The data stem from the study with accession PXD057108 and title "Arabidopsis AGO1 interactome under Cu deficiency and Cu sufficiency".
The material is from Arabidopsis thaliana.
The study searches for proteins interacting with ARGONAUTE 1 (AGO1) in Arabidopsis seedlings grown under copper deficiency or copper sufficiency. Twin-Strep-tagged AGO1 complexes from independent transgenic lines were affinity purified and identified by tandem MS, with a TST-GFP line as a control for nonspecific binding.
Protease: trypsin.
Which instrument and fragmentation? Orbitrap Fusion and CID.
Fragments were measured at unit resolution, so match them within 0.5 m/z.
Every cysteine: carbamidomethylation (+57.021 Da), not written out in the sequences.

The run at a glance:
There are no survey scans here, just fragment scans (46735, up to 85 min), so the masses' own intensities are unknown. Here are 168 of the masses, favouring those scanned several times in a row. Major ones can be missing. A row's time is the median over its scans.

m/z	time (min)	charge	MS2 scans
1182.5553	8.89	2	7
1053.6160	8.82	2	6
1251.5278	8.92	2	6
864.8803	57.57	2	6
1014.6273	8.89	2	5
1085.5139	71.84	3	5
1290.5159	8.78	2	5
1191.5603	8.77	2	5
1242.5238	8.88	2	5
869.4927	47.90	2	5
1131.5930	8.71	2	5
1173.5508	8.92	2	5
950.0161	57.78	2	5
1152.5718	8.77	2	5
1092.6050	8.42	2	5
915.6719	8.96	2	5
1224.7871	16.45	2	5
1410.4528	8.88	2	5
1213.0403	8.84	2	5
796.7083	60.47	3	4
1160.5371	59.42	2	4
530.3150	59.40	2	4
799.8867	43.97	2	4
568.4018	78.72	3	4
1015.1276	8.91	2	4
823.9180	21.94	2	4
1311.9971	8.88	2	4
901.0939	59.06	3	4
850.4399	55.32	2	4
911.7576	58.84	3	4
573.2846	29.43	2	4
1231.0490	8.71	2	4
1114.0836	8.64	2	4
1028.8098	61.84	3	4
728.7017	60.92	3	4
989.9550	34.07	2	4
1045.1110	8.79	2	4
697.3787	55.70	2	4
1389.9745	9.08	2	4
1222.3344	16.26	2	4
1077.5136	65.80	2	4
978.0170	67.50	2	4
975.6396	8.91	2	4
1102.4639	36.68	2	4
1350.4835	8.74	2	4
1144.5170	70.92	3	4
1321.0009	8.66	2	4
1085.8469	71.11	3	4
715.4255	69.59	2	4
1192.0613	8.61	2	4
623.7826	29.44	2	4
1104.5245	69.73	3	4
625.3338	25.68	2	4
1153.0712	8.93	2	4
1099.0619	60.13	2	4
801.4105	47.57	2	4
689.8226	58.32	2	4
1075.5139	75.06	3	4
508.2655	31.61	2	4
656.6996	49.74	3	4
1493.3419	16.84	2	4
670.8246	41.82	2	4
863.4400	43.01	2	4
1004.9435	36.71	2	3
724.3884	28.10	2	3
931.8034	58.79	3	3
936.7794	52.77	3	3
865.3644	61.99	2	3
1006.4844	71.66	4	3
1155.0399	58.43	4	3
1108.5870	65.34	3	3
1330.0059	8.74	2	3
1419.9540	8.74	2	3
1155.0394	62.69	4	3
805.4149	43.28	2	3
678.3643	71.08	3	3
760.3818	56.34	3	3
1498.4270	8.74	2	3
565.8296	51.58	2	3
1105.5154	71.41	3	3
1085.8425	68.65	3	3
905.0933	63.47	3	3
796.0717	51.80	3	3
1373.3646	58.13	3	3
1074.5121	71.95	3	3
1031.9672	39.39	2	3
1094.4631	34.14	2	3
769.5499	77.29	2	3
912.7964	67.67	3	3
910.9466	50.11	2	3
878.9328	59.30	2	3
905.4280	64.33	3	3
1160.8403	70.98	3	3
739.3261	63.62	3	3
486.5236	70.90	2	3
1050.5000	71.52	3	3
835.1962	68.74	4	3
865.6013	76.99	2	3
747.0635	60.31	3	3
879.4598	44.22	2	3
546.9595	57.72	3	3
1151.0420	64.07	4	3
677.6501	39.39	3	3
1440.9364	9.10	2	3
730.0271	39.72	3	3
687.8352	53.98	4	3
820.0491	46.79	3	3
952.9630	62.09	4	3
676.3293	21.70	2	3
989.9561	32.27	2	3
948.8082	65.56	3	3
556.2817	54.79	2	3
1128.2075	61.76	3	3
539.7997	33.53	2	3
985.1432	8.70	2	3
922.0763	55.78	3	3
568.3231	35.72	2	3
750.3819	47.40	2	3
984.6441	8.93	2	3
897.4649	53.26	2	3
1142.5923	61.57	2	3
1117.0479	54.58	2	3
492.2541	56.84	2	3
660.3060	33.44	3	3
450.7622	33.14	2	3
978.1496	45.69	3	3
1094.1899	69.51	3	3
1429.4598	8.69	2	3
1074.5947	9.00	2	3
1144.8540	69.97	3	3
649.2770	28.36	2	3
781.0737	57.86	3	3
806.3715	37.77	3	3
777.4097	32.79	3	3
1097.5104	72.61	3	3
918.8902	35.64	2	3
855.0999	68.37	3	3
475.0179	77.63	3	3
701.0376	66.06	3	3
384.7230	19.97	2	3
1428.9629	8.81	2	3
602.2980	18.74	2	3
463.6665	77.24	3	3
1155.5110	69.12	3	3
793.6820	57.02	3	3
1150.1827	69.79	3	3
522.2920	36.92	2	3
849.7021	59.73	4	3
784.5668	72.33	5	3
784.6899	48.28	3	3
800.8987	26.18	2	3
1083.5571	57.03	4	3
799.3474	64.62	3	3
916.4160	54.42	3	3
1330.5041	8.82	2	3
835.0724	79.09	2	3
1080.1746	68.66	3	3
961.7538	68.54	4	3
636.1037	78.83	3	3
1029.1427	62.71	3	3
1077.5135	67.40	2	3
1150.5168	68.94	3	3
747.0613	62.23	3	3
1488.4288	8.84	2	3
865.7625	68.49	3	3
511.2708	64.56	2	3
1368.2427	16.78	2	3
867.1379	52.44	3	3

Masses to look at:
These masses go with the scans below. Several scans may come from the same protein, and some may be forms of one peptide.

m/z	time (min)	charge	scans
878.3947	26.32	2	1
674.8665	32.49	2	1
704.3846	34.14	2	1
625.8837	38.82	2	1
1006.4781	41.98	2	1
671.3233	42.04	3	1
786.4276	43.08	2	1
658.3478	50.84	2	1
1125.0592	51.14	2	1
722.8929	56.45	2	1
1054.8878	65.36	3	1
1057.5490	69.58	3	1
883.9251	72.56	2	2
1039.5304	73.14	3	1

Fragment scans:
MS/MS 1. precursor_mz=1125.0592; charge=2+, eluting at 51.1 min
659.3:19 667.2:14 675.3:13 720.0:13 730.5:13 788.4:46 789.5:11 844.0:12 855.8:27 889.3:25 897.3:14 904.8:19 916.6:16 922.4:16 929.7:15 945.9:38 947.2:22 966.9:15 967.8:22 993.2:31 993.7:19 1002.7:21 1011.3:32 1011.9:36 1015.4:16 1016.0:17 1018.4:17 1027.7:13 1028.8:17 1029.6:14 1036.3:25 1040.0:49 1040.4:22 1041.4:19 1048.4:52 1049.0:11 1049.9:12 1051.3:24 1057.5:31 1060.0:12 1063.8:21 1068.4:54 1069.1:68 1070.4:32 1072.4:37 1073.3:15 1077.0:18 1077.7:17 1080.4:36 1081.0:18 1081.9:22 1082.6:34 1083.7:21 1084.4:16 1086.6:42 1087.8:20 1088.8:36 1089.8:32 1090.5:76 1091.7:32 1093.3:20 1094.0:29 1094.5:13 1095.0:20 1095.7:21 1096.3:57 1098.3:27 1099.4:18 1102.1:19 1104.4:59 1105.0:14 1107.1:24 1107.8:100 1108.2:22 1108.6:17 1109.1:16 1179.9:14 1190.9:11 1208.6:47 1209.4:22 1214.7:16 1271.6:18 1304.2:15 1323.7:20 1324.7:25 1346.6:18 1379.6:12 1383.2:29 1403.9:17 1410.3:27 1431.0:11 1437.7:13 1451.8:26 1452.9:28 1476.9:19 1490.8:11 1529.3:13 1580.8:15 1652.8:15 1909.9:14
Putative IDs:
  NLIEQAEQDYEKEKLNER [90%]
Annotated peaks:
ion	m/z
y5	659.3
y6	788.4
y7	916.6
y9	1208.6
y10	1323.7
y11	1451.8
y12	1580.8
y16²⁺	1011.9
y17²⁺	1068.4
y6 isotope	789.5
y9 isotope	1209.4
y11 isotope	1452.9

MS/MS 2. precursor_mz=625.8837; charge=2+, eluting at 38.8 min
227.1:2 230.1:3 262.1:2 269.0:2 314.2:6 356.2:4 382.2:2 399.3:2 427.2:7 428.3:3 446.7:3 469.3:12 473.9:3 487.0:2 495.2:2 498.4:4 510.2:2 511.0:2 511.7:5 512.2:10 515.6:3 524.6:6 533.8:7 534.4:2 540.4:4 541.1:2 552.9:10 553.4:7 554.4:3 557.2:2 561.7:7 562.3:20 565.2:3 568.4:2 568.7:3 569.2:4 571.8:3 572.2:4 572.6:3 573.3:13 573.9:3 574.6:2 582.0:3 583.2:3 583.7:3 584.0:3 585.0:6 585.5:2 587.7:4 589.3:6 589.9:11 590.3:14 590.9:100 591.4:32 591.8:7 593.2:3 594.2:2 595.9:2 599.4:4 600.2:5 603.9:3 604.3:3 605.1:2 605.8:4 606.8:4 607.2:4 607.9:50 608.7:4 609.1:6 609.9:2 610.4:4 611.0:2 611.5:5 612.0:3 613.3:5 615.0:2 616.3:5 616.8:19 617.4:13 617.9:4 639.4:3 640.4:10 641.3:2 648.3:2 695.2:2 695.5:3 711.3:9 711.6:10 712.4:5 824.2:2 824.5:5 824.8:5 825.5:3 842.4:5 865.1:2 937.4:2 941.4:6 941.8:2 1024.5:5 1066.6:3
Putative IDs:
  ALELIASHLRK [99%]
Annotated peaks:
ion	m/z
y4	553.4
y5	640.4
y6	711.6
y7	824.5
y8²⁺	469.3
y9	1066.6
y10²⁺	590.3
b3	314.2
b4	427.2
b5	540.4
b6	611.5
b10²⁺	552.9
precursor-H2O²⁺	616.8
y4 isotope	554.4
y5 isotope	641.3

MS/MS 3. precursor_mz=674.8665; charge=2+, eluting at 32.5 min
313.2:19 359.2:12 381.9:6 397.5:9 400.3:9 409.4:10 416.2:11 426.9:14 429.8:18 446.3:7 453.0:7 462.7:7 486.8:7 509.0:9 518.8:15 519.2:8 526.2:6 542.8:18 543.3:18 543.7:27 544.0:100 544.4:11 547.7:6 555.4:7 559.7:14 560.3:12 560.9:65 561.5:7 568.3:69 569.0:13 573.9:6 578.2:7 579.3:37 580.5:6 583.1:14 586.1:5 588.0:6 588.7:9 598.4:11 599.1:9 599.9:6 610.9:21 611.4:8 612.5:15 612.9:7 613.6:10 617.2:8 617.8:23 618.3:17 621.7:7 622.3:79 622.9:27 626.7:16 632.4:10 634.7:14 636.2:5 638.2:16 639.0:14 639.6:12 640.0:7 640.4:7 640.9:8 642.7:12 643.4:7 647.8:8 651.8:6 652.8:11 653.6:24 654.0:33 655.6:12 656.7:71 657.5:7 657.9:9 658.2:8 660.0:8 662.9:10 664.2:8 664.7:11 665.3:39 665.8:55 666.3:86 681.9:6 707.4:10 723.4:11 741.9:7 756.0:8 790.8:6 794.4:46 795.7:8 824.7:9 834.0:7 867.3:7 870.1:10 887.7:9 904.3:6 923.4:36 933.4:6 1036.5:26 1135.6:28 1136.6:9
Putative IDs:
  NVVLESKYGSPR [99%]
Annotated peaks:
ion	m/z
y3	359.2
y4	416.2
y5	579.3
y6	707.4
y7	794.4
y8	923.4
y9	1036.5
y9²⁺	518.8
y10	1135.6
y10²⁺	568.3
b3	313.2
b5	555.4
b8	933.4
precursor-H2O²⁺	665.8
y10 isotope	1136.6

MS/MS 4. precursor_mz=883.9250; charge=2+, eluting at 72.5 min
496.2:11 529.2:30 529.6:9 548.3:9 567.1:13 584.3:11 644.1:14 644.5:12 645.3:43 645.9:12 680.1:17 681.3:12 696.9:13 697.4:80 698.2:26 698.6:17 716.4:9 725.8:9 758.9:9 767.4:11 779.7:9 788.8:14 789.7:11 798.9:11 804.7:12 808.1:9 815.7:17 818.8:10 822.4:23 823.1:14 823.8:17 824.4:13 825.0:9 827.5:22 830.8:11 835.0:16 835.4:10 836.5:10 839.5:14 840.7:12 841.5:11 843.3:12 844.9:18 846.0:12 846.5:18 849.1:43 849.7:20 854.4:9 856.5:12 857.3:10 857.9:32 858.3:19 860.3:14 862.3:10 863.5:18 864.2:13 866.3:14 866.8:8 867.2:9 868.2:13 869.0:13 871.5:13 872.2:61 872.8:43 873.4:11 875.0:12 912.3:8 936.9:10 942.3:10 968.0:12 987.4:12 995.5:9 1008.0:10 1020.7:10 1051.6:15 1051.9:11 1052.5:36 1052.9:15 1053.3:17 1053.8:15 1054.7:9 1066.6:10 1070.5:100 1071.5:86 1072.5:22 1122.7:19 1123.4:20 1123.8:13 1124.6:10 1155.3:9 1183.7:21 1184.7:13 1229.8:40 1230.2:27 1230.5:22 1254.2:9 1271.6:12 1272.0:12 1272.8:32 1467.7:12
Putative IDs:
  WNPGEIPEQAPPDAFV [90%]
Annotated peaks:
ion	m/z
y5	548.3
y6	645.3
y7	716.4
y10	1070.5
y11	1183.7
b5	584.3
b6	697.4
b9	1051.6
precursor-H2O²⁺	875.0
b6 isotope	698.2
y10 isotope	1071.5
y11 isotope	1184.7

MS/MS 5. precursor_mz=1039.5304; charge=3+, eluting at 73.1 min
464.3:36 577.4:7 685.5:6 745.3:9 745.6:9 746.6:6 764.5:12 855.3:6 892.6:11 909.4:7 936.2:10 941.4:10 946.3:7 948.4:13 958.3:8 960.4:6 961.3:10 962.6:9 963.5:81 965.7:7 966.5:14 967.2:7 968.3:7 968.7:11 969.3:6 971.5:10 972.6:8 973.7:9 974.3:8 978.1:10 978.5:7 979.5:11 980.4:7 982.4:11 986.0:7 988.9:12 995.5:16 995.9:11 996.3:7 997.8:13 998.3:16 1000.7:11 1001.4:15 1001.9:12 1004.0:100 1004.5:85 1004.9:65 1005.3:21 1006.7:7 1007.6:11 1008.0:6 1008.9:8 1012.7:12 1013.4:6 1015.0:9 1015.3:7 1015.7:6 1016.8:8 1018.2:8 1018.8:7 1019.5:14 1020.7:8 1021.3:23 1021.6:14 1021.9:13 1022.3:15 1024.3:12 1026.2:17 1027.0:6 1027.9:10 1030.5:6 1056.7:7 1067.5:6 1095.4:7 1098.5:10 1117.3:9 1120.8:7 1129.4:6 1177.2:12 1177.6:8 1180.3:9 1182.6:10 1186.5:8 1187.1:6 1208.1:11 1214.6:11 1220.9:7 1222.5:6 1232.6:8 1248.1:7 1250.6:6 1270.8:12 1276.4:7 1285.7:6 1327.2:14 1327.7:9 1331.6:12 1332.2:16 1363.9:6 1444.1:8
Putative IDs:
  QGLGVPLVQQNQEFSIQNEDFPALPGYK [90%]
Annotated peaks:
ion	m/z
y4	464.3
y5	577.4
y7	745.3
y9	1007.6
y11	1250.6
y20²⁺	1177.2
y23²⁺	1331.6
b8	764.5
b23²⁺	1270.8
b24²⁺	1327.2
y11-H2O	1232.6
y8 or b9	892.6

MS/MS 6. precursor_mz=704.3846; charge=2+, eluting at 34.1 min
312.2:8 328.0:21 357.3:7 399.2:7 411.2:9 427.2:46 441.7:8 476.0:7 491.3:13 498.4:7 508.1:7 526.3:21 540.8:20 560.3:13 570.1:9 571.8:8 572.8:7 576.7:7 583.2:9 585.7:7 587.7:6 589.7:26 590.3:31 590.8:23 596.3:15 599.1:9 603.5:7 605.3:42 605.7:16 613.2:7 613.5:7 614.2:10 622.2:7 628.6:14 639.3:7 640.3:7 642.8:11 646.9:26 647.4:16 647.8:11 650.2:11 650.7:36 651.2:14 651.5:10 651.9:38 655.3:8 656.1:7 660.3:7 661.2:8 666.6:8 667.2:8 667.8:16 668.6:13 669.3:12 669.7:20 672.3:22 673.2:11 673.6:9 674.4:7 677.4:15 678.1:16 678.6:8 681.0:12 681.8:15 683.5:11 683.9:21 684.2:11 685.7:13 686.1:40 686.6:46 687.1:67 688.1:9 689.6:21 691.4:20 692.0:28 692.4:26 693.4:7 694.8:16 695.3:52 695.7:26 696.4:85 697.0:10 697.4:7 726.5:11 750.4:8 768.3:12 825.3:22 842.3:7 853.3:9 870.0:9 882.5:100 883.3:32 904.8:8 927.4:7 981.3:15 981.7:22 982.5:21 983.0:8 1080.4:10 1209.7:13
Putative IDs:
  VVEVVGEPTSVHR [99%]
Annotated peaks:
ion	m/z
y2	312.2
y3	411.2
y6	696.4
y7	825.3
y8	882.5
y8²⁺	441.7
y9²⁺	491.3
y10²⁺	540.8
y11	1209.7
y11²⁺	605.3
b4	427.2
b5	526.3
a4	399.2
precursor-H2O²⁺	695.3
y8 isotope	883.3

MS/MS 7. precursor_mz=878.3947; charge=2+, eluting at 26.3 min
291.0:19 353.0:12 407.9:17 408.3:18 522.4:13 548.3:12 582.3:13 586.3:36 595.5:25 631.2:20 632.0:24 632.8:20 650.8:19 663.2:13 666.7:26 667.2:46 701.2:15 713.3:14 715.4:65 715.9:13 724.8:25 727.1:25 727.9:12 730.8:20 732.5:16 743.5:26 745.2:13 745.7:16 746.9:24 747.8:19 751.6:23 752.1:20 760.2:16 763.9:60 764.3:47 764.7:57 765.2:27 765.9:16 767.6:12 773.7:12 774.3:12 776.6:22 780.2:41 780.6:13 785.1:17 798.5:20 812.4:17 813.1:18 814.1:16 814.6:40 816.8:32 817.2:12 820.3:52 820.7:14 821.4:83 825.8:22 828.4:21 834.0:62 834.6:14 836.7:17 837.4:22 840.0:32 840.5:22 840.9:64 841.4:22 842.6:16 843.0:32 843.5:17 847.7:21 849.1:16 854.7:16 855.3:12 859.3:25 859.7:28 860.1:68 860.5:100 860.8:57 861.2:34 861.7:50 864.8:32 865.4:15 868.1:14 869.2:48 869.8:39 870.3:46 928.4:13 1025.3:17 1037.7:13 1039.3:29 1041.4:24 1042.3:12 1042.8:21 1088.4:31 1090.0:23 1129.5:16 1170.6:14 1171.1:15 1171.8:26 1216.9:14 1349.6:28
Putative IDs:
  SLRNDEPNYGSDSSSK [90%]
Annotated peaks:
ion	m/z
y4	408.3
y7	667.2
y10	1041.4
y11	1170.6
b5	586.3
b6	715.4
b7	812.4
b10-NH3	1129.5
precursor-H2O²⁺	869.2
y10 isotope	1042.3

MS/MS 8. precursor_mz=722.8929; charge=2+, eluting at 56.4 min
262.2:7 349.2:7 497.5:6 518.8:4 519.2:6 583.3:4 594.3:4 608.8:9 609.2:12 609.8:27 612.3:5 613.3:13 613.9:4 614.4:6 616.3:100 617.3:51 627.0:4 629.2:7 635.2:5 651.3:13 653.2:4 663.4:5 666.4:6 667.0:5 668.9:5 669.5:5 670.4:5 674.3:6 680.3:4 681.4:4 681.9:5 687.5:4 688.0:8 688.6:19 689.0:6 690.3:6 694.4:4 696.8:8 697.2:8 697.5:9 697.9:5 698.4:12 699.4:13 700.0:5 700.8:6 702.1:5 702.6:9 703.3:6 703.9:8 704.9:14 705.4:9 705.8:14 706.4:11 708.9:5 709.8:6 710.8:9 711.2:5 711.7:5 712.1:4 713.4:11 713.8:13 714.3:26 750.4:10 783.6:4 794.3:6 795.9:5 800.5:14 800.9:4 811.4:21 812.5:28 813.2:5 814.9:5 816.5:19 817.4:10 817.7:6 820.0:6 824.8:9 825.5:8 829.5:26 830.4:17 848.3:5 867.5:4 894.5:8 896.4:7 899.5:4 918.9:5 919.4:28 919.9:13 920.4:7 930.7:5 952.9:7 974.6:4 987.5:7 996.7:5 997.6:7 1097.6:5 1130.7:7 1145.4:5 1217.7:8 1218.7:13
Putative IDs:
  NISSGGLSIPGLSSR [99%]
Annotated peaks:
ion	m/z
y2	262.2
y3	349.2
y5	519.2
y6	616.3
y8	816.5
y12	1130.7
y13	1217.7
b7	629.2
b9	829.5
b7-NH3	612.3
b8-H2O	698.4
b8-NH3	699.4
b9-H2O	811.4
b9-NH3	812.5
precursor-H2O²⁺	713.8
y6 isotope	617.3
y8 isotope	817.4
b9 isotope	830.4

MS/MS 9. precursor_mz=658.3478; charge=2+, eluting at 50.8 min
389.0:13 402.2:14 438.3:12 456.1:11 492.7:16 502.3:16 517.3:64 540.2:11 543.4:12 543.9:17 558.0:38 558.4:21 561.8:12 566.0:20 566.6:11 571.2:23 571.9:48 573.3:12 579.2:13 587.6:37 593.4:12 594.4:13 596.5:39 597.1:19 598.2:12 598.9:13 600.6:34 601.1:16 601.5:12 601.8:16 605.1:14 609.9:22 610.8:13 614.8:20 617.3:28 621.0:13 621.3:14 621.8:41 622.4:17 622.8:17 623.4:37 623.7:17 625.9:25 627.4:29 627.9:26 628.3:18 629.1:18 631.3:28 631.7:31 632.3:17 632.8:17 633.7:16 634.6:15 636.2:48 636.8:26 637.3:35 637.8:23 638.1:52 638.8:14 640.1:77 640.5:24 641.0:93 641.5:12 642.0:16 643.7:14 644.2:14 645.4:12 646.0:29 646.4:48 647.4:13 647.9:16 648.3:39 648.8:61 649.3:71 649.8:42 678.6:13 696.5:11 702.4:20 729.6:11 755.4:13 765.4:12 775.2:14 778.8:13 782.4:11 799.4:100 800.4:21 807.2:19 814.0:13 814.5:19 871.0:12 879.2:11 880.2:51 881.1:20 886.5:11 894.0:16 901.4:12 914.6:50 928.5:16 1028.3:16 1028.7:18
Putative IDs:
  SSINDPSILDVR [99%]
Annotated peaks:
ion	m/z
y4	502.3
y6	702.4
y7	799.4
y8	914.6
y9	1028.7
b4	402.2
b5	517.3
b8	814.5
precursor-H2O²⁺	649.3
y7 isotope	800.4

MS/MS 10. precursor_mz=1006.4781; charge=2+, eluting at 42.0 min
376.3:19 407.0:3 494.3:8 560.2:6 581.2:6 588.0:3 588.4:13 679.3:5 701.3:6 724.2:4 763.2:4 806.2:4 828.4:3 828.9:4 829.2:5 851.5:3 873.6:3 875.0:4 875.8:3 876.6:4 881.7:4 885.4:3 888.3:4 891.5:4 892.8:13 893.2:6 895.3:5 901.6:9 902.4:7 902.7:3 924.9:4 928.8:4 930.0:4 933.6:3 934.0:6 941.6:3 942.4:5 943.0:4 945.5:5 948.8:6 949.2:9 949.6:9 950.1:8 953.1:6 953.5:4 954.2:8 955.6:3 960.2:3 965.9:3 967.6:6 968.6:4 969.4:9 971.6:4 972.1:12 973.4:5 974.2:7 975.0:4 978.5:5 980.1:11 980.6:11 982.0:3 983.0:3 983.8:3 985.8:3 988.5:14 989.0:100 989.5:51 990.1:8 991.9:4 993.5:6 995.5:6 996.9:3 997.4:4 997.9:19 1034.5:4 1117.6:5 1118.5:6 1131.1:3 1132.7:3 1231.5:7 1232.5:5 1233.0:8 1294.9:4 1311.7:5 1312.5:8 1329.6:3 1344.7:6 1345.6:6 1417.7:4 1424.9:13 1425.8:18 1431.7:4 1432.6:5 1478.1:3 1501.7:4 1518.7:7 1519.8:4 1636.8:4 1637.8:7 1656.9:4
Putative IDs:
  (+42.01)-SNLHSSLNGSASNLPDGSGR [99%]
Annotated peaks:
ion	m/z
y4	376.3
y6	588.4
y7	701.3
y10	973.4
y12	1117.6
y13	1231.5
y14	1344.7
y15	1431.7
y16	1518.7
b4	494.3
b5	581.2
b8	895.3
b13	1311.7
b14	1424.9
b16	1636.8
y16-NH3	1501.7
y17-H2O	1637.8
y13 isotope	1232.5
y14 isotope	1345.6
y16 isotope	1519.8

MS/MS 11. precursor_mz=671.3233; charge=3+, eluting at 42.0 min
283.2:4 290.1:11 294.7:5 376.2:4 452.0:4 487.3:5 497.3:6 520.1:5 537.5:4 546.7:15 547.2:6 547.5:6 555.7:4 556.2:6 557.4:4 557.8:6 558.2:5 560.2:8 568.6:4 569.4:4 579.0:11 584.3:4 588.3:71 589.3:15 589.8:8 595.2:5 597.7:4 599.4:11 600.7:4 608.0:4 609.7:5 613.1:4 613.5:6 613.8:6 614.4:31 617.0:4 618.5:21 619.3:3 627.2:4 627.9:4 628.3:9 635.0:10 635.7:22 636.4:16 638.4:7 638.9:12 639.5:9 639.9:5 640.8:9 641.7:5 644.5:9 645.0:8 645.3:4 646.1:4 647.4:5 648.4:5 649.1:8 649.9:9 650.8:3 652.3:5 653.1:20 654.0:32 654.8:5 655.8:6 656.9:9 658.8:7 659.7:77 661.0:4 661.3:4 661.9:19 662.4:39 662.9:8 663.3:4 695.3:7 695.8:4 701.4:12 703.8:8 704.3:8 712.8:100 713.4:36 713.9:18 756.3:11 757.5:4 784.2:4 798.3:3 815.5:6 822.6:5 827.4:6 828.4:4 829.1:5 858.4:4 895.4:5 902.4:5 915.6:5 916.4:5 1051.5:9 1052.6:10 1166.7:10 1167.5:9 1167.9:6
Same neutral mass as scan 10, at another charge and at about the same time. Recurring here: that scan's b8, y4, y6 and y7.
Putative IDs:
  (+42.01)-SNLHSSLNGSASNLPDGSGR [90%]
Annotated peaks:
ion	m/z
y4	376.2
y6	588.3
y7	701.4
y8	815.5
y9	902.4
y19³⁺	628.3
b8	895.4
b12²⁺	599.4
b14²⁺	712.8
y6 isotope	589.3

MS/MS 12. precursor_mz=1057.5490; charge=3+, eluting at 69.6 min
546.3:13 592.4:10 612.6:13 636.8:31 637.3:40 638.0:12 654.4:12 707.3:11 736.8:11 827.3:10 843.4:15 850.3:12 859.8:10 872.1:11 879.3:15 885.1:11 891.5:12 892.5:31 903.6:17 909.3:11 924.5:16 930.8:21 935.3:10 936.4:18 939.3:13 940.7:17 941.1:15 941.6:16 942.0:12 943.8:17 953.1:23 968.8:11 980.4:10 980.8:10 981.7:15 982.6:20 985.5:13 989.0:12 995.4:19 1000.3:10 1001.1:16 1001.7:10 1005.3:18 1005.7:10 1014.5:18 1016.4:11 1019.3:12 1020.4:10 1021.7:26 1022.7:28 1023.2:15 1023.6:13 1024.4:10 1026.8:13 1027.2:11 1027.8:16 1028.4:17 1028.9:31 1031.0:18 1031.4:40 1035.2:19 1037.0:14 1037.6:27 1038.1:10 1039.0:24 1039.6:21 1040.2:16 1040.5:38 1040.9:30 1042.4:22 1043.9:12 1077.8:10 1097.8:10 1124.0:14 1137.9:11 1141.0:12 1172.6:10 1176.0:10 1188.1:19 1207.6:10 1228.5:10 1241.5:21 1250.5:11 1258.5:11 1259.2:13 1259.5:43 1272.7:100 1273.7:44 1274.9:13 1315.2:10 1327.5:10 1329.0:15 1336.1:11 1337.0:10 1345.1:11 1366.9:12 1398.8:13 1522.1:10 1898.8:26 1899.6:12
Putative IDs:
  GLNVVGNPGFSSNANGVGGSIPGILSTSAGLSNR [90%]
Annotated peaks:
ion	m/z
y5	546.3
y9	892.5
y10	1005.3
y13	1272.7
y13²⁺	636.8
y18²⁺	843.4
y19²⁺	872.1
y22²⁺	1021.7
y27²⁺	1259.5
b7	654.4
b11	1042.4
b21	1898.8
b23²⁺	1027.2
y13 isotope	1273.7
b21 isotope	1899.6

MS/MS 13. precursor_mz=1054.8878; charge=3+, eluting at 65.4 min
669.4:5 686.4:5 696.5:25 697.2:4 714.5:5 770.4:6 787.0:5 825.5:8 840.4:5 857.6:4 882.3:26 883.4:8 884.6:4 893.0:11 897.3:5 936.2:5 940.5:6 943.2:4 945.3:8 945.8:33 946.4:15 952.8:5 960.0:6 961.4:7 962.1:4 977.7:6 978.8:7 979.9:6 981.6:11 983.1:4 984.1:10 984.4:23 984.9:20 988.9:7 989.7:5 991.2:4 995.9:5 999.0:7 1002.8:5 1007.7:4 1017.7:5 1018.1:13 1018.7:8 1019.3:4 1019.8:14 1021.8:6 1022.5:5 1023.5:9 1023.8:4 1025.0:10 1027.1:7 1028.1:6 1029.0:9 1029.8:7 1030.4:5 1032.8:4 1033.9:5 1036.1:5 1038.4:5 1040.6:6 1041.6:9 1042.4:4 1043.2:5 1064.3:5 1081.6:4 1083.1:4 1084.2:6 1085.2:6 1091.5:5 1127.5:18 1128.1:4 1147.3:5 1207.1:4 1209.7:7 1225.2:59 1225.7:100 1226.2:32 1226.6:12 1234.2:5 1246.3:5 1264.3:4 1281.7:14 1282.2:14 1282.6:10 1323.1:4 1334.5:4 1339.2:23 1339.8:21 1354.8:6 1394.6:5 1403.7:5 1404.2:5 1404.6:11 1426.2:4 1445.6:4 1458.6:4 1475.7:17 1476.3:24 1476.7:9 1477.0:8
Compared with scan 6, this peptide measures about 1754.89 Da heavier. Shared peaks include scan 6's y6, y7, y8 and y11.
Putative IDs:
  VLGSEDLPVFALQDDRVVEVVGEPTSVHR [99%]
Annotated peaks:
ion	m/z
y6	696.5
y7	825.5
y8	882.3
y9	981.6
y11	1209.7
y18²⁺	1018.1
y20²⁺	1127.5
y22²⁺	1225.2
y23²⁺	1281.7
y24²⁺	1339.2
y27²⁺	1475.7
y27³⁺	984.4
b7	714.5
y8 isotope	883.4

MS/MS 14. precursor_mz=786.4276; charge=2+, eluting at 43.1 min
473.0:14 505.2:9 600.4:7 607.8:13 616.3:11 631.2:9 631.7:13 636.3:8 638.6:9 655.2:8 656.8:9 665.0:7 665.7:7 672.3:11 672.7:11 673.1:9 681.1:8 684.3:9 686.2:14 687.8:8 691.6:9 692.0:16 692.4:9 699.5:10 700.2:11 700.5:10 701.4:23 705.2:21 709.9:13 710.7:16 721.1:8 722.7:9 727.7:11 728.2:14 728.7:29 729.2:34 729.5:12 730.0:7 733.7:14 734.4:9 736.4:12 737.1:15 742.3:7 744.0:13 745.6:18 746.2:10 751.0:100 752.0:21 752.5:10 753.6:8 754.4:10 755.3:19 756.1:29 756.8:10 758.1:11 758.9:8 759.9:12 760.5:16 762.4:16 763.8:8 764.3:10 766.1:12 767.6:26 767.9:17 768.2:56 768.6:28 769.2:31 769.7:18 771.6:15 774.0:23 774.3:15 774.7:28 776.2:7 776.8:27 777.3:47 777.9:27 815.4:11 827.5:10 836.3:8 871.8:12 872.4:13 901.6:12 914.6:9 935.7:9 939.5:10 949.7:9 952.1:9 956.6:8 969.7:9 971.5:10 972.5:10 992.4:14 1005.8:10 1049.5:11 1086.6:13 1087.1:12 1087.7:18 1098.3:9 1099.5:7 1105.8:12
Putative IDs: no confident match

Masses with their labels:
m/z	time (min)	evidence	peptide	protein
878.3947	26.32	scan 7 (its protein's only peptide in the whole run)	SLRNDEPNYGSDSSSK	AT4G01090 protein (Q9M155) (rests on one peptide)
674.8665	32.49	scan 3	NVVLESKYGSPR	CPN60B1 (or a close relative)
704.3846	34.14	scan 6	VVEVVGEPTSVHR	FLK
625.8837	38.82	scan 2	ALELIASHLRK	FLK
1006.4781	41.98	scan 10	(+42.01)-SNLHSSLNGSASNLPDGSGR	VIP2
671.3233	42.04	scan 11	(+42.01)-SNLHSSLNGSASNLPDGSGR	VIP2
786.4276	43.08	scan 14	unknown	-
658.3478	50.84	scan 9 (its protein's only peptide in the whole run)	SSINDPSILDVR	EX2 (rests on one peptide)
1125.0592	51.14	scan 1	NLIEQAEQDYEKEKLNER	CPN60B1 (or a close relative)
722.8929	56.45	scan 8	NISSGGLSIPGLSSR	VIP2
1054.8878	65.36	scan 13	VLGSEDLPVFALQDDRVVEVVGEPTSVHR	FLK
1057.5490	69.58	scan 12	GLNVVGNPGFSSNANGVGGSIPGILSTSAGLSNR	VIP2
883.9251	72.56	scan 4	WNPGEIPEQAPPDAFV	CG1
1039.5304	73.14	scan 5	QGLGVPLVQQNQEFSIQNEDFPALPGYK	VIP2

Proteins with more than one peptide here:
- Scans 1 and 3: 2 peptides of Chaperonin 60 subunit beta 1, chloroplastic (CPN60B1, P21240). These scans cover residues 92-103 and 405-422 of its 600 residues. Each could also come from a close relative.
- Scans 2, 6 and 13: 3 peptides of Flowering locus K homology domain (FLK, Q9SR13). These scans cover residues 312-351 of its 577 residues.
- Scans 5, 8, 10, 11 and 12: 4 peptides of Probable NOT transcription complex subunit VIP2 (VIP2, Q9FPW4). These scans cover residues 2-21, 117-150, 185-199 and 296-323 of its 614 residues.